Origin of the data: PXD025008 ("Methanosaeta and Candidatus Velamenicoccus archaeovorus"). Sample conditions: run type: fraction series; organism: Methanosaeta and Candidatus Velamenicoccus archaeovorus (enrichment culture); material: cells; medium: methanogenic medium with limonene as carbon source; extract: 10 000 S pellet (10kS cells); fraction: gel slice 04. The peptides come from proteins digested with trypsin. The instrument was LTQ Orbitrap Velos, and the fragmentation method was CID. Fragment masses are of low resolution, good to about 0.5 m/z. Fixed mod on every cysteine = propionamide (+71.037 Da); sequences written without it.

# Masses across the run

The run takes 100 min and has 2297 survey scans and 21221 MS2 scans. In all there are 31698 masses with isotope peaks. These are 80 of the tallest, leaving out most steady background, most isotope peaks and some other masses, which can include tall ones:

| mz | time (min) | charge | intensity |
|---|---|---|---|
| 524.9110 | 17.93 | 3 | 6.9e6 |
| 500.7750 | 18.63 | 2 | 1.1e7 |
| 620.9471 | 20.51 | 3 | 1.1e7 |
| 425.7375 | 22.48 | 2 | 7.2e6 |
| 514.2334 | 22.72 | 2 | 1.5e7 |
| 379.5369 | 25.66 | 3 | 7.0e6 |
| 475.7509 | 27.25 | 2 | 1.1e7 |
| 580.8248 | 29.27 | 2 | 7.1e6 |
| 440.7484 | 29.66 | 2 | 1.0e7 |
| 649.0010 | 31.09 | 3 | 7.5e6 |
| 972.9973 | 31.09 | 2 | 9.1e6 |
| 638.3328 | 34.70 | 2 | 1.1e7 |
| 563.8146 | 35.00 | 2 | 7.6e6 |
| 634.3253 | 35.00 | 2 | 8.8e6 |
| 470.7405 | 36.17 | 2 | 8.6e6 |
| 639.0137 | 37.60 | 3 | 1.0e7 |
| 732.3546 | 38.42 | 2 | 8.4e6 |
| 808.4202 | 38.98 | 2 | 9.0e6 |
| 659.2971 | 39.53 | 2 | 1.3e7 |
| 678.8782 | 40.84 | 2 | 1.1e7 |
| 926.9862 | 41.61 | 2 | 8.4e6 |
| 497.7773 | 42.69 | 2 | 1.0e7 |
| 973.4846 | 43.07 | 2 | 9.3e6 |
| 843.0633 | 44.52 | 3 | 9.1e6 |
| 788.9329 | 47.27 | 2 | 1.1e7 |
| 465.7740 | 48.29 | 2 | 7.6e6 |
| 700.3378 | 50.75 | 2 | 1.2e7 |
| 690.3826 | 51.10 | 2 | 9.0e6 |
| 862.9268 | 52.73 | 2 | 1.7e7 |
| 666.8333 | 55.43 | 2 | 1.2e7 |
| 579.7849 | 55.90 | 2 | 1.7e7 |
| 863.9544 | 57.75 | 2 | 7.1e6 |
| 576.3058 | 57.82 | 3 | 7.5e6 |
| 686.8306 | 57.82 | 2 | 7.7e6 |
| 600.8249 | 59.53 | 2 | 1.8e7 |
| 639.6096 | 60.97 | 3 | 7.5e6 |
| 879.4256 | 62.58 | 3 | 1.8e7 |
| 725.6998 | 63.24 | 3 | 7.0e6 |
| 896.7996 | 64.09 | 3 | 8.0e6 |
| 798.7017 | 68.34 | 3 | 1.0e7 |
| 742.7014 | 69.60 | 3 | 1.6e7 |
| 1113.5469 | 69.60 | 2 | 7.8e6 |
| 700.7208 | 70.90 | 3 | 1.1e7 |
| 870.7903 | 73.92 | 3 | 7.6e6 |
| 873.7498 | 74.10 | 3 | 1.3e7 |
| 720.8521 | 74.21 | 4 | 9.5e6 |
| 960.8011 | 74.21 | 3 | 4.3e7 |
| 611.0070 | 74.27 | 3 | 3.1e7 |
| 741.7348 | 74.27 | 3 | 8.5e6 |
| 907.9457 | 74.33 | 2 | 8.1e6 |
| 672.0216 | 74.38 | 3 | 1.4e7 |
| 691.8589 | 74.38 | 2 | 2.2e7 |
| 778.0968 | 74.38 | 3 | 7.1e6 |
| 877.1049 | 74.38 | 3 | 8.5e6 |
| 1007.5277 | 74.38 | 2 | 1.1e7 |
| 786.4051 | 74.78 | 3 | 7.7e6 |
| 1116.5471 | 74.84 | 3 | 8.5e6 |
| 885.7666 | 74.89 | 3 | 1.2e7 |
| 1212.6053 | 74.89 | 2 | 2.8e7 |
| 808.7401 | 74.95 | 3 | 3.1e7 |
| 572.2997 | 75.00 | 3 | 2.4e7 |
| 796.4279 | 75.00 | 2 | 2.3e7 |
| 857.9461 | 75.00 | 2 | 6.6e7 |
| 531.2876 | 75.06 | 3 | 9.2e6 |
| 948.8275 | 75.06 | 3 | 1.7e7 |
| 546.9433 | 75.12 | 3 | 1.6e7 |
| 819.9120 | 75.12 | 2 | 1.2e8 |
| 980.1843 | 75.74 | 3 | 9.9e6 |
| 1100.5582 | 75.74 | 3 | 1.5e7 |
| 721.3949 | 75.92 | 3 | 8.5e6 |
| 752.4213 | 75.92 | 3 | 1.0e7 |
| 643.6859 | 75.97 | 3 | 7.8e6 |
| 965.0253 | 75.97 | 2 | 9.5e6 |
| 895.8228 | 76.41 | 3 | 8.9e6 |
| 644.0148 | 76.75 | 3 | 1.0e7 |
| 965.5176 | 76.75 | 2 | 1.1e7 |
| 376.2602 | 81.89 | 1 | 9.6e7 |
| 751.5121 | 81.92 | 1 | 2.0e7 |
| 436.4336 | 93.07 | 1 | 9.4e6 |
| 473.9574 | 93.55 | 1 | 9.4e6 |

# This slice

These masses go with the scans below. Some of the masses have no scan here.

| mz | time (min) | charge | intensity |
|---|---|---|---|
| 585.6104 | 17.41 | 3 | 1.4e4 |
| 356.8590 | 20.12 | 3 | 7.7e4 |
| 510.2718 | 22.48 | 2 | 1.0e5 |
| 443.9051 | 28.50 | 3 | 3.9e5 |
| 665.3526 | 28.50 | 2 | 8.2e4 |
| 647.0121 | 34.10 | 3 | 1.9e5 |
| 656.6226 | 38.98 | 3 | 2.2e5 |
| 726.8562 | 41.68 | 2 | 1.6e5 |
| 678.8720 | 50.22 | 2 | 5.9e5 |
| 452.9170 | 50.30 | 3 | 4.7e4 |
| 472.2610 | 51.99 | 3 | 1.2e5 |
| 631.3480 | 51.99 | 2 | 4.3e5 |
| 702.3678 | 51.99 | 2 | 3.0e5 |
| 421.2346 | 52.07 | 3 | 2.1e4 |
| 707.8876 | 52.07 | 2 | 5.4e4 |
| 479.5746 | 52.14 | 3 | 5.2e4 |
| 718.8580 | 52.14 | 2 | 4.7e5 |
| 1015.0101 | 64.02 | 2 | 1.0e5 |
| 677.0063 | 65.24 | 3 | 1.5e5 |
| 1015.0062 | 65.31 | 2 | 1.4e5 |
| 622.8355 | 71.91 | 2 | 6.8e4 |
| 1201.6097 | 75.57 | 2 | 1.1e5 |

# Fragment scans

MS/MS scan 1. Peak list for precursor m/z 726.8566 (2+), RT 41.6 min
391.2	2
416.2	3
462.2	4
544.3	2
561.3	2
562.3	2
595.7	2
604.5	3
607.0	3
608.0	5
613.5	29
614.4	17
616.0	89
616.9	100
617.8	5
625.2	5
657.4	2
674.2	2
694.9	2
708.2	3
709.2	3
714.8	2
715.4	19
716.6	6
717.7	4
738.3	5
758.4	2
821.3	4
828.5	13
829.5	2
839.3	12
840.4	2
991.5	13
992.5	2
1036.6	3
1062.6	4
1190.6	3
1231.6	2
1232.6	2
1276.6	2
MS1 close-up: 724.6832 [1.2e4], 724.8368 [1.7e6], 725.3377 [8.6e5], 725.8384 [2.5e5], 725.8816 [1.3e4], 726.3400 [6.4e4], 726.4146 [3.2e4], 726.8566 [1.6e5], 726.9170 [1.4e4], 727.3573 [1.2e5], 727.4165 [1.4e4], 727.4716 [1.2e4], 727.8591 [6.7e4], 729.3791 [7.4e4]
What each peak is: 391.2 [b3] | 462.2 [b4] | 614.4 [y5] | 625.2 [b5] | 715.4 [y6] | 716.6 [y6 iso1] | 738.3 [b6] | 821.3 [b7-H2O] | 828.5 [y7] | 829.5 [y7 iso1] | 839.3 [b7] | 840.4 [b7 iso1] | 991.5 [y8] | 992.5 [y8 iso1] | 1062.6 [y9] | 1190.6 [y10]
Interpretation: DM[Oxidation]QAYLTPEQLK (confidence 0.99)

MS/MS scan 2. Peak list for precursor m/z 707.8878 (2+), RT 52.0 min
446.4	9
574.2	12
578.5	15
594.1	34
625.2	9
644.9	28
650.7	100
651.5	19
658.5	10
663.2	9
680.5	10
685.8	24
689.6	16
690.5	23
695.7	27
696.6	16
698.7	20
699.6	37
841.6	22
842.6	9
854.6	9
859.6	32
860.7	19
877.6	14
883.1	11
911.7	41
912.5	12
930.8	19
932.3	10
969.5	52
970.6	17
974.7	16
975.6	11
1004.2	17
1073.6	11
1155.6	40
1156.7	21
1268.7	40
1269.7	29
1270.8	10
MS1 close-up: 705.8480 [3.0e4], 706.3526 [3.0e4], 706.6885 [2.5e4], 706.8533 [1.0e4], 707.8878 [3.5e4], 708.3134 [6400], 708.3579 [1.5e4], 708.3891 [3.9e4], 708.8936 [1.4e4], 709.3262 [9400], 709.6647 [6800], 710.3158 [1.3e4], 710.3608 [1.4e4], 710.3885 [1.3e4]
What each peak is: 446.4 [y3] | 578.5 [b9²⁺] | 594.1 [y9²⁺] | 650.7 [y10²⁺] | 841.6 [b7] | 842.6 [b7 iso1] | 859.6 [y6] | 860.7 [y6 iso1] | 969.5 [b8] | 970.6 [b8 iso1] | 974.7 [y7] | 975.6 [y7 iso1] | 1073.6 [y8] | 1155.6 [b9] | 1156.7 [b9 iso1] | 1268.7 [b10] | 1269.7 [b10 iso1]
Interpretation: DILVDREQWLK (confidence 0.99)

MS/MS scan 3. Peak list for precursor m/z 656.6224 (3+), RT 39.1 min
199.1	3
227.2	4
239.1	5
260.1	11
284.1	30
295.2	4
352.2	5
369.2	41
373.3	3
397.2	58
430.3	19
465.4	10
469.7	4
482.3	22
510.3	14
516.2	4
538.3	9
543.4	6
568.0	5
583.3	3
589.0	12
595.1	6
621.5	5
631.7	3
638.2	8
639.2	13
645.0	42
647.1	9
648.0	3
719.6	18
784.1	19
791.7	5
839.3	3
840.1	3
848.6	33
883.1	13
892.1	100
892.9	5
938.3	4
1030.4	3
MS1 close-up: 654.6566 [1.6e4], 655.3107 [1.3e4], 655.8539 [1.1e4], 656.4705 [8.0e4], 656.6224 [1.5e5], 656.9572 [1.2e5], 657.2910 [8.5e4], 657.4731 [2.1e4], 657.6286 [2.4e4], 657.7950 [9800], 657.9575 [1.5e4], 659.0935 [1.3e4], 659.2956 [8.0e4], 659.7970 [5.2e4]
What each peak is: 295.2 [y2-NH3] | 469.7 [y7²⁺] | 510.3 [y8-H2O²⁺] | 538.3 [y4] | 568.0 [y9²⁺] | 595.1 [y14³⁺] | 719.6 [y11²⁺] | 784.1 [y12²⁺] | 848.6 [y13²⁺] | 883.1 [y14-H2O²⁺] | 892.1 [y14²⁺] | 938.3 [y7] | 1030.4 [b9]
Interpretation: GQSEECEPVWVDPEHR (confidence 0.90)

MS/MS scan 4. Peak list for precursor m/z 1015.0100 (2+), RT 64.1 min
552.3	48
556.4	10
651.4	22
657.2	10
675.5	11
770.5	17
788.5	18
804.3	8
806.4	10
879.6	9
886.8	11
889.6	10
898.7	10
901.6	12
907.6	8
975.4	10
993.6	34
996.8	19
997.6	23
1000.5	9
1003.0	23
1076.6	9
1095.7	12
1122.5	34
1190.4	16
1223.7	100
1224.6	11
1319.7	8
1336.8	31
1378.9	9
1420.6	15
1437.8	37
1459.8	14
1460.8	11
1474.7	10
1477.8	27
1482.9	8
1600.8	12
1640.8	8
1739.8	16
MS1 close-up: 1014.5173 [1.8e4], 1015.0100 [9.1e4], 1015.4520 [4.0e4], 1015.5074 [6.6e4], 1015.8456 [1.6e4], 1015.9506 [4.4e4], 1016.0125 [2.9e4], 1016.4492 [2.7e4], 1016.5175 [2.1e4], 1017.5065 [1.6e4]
What each peak is: 552.3 [y4] | 651.4 [y5] | 675.5 [b6-H2O] | 788.5 [b7-H2O] | 806.4 [b7] | 879.6 [y7] | 889.6 [b8-H2O] | 907.6 [b8] | 993.6 [y8] | 1122.5 [y9] | 1223.7 [y10] | 1224.6 [y10 iso1] | 1319.7 [y11-NH3] | 1336.8 [y11] | 1378.9 [b12] | 1437.8 [y12] | 1459.8 [b13-H2O] | 1477.8 [b13] | 1600.8 [y13] | 1640.8 [b14] | 1739.8 [b15]
Interpretation: VDITYTITENDIVYVDR (confidence 0.99)

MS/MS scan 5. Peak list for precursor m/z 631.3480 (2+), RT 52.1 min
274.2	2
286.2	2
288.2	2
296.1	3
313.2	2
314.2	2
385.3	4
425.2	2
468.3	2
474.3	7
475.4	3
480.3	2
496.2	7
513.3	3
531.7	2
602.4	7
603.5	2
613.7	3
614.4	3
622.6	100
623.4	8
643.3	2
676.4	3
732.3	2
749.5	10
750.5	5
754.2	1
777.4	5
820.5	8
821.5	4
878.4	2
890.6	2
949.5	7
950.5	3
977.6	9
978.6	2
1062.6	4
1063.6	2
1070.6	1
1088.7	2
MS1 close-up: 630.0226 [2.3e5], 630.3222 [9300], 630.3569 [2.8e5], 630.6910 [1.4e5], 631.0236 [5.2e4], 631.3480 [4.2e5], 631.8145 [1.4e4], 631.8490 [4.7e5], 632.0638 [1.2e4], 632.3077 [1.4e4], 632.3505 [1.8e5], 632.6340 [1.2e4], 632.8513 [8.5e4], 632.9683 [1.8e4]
What each peak is: 274.2 [y2] | 296.1 [b3-NH3] | 313.2 [b3] | 425.2 [b4-NH3] | 474.3 [y4] | 496.2 [b5-NH3] | 513.3 [b5] | 602.4 [y5] | 603.5 [y5 iso1] | 622.6 [precursor-H2O²⁺] | 643.3 [b6-NH3] | 749.5 [y6] | 750.5 [y6 iso1] | 820.5 [y7] | 821.5 [y7 iso1] | 949.5 [y8] | 950.5 [y8 iso1] | 1062.6 [y9] | 1063.6 [y9 iso1] | 1070.6 [b10-NH3]
Interpretation: QAIEAFQSLVR (confidence 0.99)

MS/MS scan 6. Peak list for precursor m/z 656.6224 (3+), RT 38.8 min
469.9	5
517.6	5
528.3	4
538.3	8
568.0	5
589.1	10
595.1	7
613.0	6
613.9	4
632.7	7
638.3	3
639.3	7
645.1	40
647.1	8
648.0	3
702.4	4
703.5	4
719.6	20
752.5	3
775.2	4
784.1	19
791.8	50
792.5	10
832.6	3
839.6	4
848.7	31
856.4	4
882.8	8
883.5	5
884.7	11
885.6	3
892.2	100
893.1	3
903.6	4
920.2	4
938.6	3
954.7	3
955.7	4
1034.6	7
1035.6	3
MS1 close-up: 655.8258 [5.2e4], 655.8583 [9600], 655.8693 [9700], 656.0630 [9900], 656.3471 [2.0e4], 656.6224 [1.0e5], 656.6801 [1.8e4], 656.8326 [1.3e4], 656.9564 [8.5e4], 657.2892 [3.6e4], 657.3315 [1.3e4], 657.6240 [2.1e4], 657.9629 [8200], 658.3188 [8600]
Same precursor as scan 3 and at about the same time. Shared peaks include that scan's y4, y7, y9²⁺, y11²⁺, y12²⁺, y13²⁺ and y14²⁺.
What each peak is: 538.3 [y4] | 568.0 [y9²⁺] | 589.1 [y14-H2O³⁺] | 719.6 [y11²⁺] | 752.5 [y6] | 784.1 [y12²⁺] | 848.7 [y13²⁺] | 892.2 [y14²⁺] | 938.6 [y7]
Interpretation: GQSEECEPVWVDPEHR (confidence 0.99)

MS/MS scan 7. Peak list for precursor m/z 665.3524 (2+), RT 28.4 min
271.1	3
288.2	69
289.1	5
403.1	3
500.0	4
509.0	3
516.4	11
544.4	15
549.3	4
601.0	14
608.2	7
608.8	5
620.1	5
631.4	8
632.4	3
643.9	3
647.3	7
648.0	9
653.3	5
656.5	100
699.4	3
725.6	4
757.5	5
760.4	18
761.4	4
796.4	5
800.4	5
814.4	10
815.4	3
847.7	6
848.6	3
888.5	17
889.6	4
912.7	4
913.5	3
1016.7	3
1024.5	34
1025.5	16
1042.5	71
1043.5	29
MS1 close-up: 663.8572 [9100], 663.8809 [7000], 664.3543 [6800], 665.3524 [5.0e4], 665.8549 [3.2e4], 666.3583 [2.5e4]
What each peak is: 271.1 [y2-NH3] | 288.2 [y2] | 403.1 [y3] | 509.0 [y8²⁺] | 516.4 [y4] | 544.4 [y9²⁺] | 601.0 [y10²⁺] | 631.4 [y5] | 632.4 [y5 iso1] | 656.5 [precursor-H2O²⁺] | 699.4 [b6] | 760.4 [y6] | 761.4 [y6 iso1] | 796.4 [b7-H2O] | 814.4 [b7] | 815.4 [b7 iso1] | 888.5 [y7] | 889.6 [y7 iso1] | 1016.7 [y8] | 1024.5 [b9-H2O] | 1042.5 [b9] | 1043.5 [b9 iso1]
Interpretation: ELAQKEDIDIR (confidence 0.99)

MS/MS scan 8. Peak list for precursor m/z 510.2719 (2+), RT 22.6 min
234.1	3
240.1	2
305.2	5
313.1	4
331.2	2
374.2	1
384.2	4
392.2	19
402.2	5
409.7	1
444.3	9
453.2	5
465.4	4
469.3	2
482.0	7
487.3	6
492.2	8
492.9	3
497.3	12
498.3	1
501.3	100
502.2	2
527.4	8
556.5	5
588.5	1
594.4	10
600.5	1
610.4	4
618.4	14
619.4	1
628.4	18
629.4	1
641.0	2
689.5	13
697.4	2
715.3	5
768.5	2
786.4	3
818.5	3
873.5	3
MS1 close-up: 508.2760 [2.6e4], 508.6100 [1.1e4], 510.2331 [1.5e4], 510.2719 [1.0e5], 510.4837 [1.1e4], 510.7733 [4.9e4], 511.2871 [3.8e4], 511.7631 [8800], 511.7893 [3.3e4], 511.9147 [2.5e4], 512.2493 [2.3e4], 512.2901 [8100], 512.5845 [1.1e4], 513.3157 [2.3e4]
What each peak is: 234.1 [y2] | 305.2 [y3] | 313.1 [b4-H2O] | 331.2 [b4] | 384.2 [b5-H2O] | 392.2 [y4] | 402.2 [b5] | 444.3 [y9-H2O²⁺] | 453.2 [y9²⁺] | 497.3 [b6-H2O] | 498.3 [b6-H2O iso1] | 501.3 [precursor-H2O²⁺] | 610.4 [b7-H2O] | 618.4 [y6] | 619.4 [y6 iso1] | 628.4 [b7] | 629.4 [b7 iso1] | 689.5 [y7] | 697.4 [b8-H2O] | 715.3 [b8] | 768.5 [b9-H2O] | 786.4 [b9] | 818.5 [y8] | 873.5 [b10]
Interpretation: GGSEAILSASK (confidence 0.99)

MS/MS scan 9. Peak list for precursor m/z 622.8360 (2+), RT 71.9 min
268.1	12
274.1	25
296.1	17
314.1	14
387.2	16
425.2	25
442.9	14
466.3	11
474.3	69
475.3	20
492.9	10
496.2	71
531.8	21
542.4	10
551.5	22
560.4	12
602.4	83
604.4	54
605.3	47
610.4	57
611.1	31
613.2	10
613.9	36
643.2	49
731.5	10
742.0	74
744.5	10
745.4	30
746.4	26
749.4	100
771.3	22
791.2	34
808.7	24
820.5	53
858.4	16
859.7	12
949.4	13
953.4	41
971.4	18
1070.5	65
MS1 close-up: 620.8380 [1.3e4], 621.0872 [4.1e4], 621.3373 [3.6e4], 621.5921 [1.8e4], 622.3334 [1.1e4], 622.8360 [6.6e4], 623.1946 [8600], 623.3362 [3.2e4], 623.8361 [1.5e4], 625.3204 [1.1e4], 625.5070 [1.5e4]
Compared with scan 5, the neutral mass is about 17.02 Da lighter. The peaks in common include that scan's y2, y4, y5, y6, y7 and y8. Shifted by that mass: scan 5's b3 to 296.1, b5 to 496.2.
What each peak is: 268.1 [a3] | 274.1 [y2] | 296.1 [b3] | 387.2 [y3] | 425.2 [b4] | 466.3 [y8-H2O²⁺] | 474.3 [y4] | 496.2 [b5] | 531.8 [y9²⁺] | 602.4 [y5] | 613.9 [precursor-H2O²⁺] | 643.2 [b6] | 749.4 [y6] | 771.3 [b7] | 820.5 [y7] | 858.4 [b8] | 949.4 [y8] | 971.4 [b9] | 1070.5 [b10]
Interpretation: [Gln->pyro-Glu]-QAIEAFQSLVR (confidence 0.99)

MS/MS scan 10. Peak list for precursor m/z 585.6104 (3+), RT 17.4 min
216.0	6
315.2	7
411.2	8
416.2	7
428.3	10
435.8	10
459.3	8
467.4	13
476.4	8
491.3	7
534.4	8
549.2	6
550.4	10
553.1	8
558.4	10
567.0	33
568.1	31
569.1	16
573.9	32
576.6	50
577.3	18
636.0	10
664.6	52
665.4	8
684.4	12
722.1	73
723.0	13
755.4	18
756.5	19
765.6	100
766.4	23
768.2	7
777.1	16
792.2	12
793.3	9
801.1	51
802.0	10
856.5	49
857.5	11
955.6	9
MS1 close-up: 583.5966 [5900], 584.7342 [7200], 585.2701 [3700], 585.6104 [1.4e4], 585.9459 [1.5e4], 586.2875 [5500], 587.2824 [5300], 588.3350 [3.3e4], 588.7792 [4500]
What each peak is: 428.3 [b5] | 435.8 [y9²⁺] | 459.3 [y5] | 467.4 [b6-H2O] | 491.3 [y10-H2O²⁺] | 534.4 [y17³⁺] | 567.0 [y18³⁺] | 636.0 [y13²⁺] | 664.6 [y14²⁺] | 722.1 [y15²⁺] | 755.4 [y8-H2O] | 765.6 [y16²⁺] | 768.2 [b17-H2O²⁺] | 777.1 [b17²⁺] | 801.1 [y17²⁺]
Interpretation: GPASDGAAEEPKADGAKPS (confidence 0.99)

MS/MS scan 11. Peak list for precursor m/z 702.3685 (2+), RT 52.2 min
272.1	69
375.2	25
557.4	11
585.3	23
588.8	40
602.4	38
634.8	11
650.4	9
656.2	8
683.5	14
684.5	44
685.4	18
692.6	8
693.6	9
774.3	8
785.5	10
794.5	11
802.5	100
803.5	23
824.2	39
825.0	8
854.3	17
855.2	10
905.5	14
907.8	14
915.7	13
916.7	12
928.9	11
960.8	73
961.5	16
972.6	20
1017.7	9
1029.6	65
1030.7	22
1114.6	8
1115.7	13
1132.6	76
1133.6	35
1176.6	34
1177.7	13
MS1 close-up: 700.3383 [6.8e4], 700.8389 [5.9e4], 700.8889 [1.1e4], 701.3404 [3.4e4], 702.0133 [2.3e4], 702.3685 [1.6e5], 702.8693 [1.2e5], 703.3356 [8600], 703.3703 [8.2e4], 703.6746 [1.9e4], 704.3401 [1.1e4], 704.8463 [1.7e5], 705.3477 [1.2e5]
What each peak is: 272.1 [y2] | 375.2 [b3] | 585.3 [b6-NH3 or y5-NH3] | 588.8 [y11²⁺] | 602.4 [y5 or b6] | 683.5 [b7-H2O] | 693.6 [precursor-H2O²⁺] | 785.5 [b8-NH3 or y7-NH3] | 802.5 [y7] | 803.5 [y7 iso1] | 915.7 [y8] | 972.6 [y9] | 1017.7 [b10] | 1029.6 [y10] | 1030.7 [y10 iso1] | 1114.6 [b11-H2O] | 1132.6 [b11] | 1133.6 [b11 iso1] | 1176.6 [y11] | 1177.7 [y11 iso1]
Interpretation: NLFGGIVTNTDPR (confidence 0.99)

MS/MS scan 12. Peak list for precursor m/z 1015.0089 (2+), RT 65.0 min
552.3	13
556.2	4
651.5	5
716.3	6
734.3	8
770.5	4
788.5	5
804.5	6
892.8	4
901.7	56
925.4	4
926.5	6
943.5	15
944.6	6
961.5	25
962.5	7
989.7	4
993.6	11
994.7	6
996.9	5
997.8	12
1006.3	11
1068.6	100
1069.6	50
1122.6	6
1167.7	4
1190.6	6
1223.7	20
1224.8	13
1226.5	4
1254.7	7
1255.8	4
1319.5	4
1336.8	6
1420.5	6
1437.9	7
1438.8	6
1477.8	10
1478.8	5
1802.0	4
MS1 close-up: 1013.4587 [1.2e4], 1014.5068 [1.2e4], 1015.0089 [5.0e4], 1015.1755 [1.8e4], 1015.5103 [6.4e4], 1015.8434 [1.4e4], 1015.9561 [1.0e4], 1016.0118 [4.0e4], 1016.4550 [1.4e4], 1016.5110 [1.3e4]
Same precursor as scan 4. Recurring here: that scan's b13, y4, y5, y8, y9, y10, y11 and y12.
What each peak is: 552.3 [y4] | 651.5 [y5] | 788.5 [b7-H2O] | 993.6 [y8] | 994.7 [y8 iso1] | 1006.3 [precursor-H2O²⁺] | 1122.6 [y9] | 1223.7 [y10] | 1224.8 [y10 iso1] | 1336.8 [y11] | 1437.9 [y12] | 1438.8 [y12 iso1] | 1477.8 [b13] | 1478.8 [b13 iso1]
Interpretation: VDITYTITENDIVYVDR (confidence 0.90)

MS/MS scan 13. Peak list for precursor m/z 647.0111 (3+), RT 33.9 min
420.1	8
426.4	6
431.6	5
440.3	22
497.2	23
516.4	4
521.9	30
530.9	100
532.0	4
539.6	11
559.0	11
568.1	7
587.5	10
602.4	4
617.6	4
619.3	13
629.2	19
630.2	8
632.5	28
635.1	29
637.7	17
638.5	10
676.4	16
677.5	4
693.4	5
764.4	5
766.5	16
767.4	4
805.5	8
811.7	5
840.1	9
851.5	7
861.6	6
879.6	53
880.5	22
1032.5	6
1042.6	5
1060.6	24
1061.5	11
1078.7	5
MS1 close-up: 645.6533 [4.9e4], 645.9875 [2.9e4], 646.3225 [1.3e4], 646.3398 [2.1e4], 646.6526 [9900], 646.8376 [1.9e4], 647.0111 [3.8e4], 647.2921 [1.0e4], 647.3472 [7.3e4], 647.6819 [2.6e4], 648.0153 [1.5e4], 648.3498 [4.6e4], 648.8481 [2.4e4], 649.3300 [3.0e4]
What each peak is: 440.3 [b8²⁺ or b4-NH3] | 521.9 [y12-H2O²⁺] | 530.9 [y12²⁺] | 559.0 [b11-H2O²⁺] | 568.1 [b11²⁺] | 587.5 [y13²⁺] | 602.4 [y7-NH3] | 619.3 [y7] | 632.5 [b12²⁺] | 635.1 [y14-H2O²⁺] | 676.4 [y8] | 677.5 [y8 iso1] | 693.4 [y15²⁺] | 766.5 [b7] | 767.4 [b7 iso1] | 805.5 [y9] | 840.1 [b17²⁺] | 851.5 [a8] | 861.6 [b8-H2O] | 879.6 [b8] | 880.5 [b8 iso1] | 1042.6 [y12-H2O] | 1060.6 [y12] | 1061.5 [y12 iso1]
Interpretation: EGNRPVIIPSAEGTTVGGGK (confidence 0.90)

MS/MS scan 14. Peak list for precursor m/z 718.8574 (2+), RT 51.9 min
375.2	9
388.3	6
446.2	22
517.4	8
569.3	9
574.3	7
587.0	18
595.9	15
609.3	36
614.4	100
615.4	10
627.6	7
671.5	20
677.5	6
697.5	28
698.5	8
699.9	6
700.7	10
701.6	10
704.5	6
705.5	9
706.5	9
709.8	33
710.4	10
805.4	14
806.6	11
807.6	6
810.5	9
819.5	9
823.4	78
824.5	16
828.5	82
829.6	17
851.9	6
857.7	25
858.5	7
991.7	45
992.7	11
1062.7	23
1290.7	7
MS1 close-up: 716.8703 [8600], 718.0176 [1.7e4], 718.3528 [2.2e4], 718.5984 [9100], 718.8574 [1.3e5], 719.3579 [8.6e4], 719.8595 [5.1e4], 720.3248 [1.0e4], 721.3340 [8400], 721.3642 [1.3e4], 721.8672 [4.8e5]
Compared with scan 1, this peptide measures about 16.00 Da lighter. Shared peaks include scan 1's y5, y7, y8 and y9. Shifted by that mass: scan 1's b3 to 375.2, b4 to 446.2, b5 to 609.3, b7 to 823.4.
What each peak is: 375.2 [b3] | 388.3 [y3] | 446.2 [b4] | 517.4 [y4] | 587.0 [y10-H2O²⁺] | 595.9 [y10²⁺] | 609.3 [b5] | 614.4 [y5] | 615.4 [y5 iso1] | 697.5 [y6-H2O] | 704.5 [b6-H2O] | 709.8 [precursor-H2O²⁺] | 805.4 [b7-H2O] | 810.5 [y7-H2O] | 823.4 [b7] | 824.5 [b7 iso1] | 828.5 [y7] | 829.6 [y7 iso1] | 991.7 [y8] | 992.7 [y8 iso1] | 1062.7 [y9] | 1290.7 [b11]
Interpretation: DMQAYLTPEQLK (confidence 0.99)

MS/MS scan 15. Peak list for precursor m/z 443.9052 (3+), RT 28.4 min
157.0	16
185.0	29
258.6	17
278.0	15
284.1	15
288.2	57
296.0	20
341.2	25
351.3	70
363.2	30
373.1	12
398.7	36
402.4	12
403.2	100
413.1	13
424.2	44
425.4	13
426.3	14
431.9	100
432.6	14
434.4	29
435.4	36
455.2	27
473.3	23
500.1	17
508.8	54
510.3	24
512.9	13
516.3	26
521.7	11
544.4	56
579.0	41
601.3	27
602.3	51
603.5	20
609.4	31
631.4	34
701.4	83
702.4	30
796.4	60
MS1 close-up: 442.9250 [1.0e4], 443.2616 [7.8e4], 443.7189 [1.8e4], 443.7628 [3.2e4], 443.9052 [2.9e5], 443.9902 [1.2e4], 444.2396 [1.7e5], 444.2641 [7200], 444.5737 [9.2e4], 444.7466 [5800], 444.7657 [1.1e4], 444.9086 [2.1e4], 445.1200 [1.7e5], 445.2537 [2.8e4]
The same neutral mass as scan 7, at another charge and at about the same time. Shared peaks include scan 7's y2, y3, y4, y5, y8²⁺, y9²⁺ and y10²⁺.
What each peak is: 157.0 [y1-H2O] | 258.6 [y4²⁺] | 288.2 [y2] | 341.2 [b6-H2O²⁺] | 403.2 [y3] | 424.2 [b4-H2O] | 425.4 [b4-H2O iso1] | 455.2 [b8-H2O²⁺] | 508.8 [y8²⁺] | 512.9 [b9-H2O²⁺] | 516.3 [y4] | 521.7 [b9²⁺] | 544.4 [y9²⁺] | 601.3 [y10²⁺] | 631.4 [y5]
Interpretation: ELAQKEDIDIR (confidence 0.99)

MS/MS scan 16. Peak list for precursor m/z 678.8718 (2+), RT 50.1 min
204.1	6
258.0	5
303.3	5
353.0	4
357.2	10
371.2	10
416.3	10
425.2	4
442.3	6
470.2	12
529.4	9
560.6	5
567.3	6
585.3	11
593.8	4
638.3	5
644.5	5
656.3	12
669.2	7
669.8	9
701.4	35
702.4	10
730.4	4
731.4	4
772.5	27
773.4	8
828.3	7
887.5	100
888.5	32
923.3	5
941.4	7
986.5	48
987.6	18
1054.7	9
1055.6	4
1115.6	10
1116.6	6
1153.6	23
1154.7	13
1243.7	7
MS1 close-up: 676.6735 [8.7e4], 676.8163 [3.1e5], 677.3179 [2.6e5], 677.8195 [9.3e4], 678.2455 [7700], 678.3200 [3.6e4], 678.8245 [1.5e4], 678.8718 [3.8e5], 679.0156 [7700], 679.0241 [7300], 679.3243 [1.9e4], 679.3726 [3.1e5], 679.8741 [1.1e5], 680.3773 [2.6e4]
What each peak is: 204.1 [y2] | 303.3 [y3] | 353.0 [b4-H2O] | 371.2 [b4] | 416.3 [y4] | 442.3 [a5] | 470.2 [b5] | 529.4 [y5] | 567.3 [b6-H2O] | 585.3 [b6] | 593.8 [y12²⁺] | 638.3 [b7-H2O] | 644.5 [y6] | 656.3 [b7] | 669.8 [precursor-H2O²⁺] | 701.4 [y7] | 702.4 [y7 iso1] | 772.5 [y8] | 773.4 [y8 iso1] | 828.3 [b9] | 887.5 [y9] | 888.5 [y9 iso1] | 923.3 [b10-H2O] | 941.4 [b10] | 986.5 [y10] | 987.6 [y10 iso1] | 1054.7 [b11] | 1055.6 [b11 iso1] | 1115.6 [y11] | 1116.6 [y11 iso1] | 1153.6 [b12] | 1154.7 [b12 iso1] | 1243.7 [y13]
Interpretation: IGAEVDAGDILVGK (confidence 0.99)

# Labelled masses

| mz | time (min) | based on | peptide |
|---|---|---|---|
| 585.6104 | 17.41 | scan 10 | GPASDGAAEEPKADGAKPS |
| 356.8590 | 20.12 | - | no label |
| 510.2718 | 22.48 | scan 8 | GGSEAILSASK |
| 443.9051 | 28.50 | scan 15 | ELAQKEDIDIR |
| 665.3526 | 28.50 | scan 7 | ELAQKEDIDIR |
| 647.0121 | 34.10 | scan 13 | EGNRPVIIPSAEGTTVGGGK |
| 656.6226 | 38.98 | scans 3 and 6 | GQSEECEPVWVDPEHR |
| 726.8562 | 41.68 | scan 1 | DM[Oxidation]QAYLTPEQLK |
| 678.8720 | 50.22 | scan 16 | IGAEVDAGDILVGK |
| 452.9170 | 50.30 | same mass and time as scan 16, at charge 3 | IGAEVDAGDILVGK |
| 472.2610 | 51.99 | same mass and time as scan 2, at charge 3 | DILVDREQWLK |
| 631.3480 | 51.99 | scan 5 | QAIEAFQSLVR |
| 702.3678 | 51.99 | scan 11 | NLFGGIVTNTDPR |
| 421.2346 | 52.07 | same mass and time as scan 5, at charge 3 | QAIEAFQSLVR |
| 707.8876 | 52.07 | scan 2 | DILVDREQWLK |
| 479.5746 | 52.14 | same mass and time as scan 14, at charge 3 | DMQAYLTPEQLK |
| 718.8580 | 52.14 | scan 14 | DMQAYLTPEQLK |
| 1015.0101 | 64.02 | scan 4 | VDITYTITENDIVYVDR |
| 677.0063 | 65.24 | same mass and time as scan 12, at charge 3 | VDITYTITENDIVYVDR |
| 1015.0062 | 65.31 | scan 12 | VDITYTITENDIVYVDR |
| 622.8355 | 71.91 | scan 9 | [Gln->pyro-Glu]-QAIEAFQSLVR |
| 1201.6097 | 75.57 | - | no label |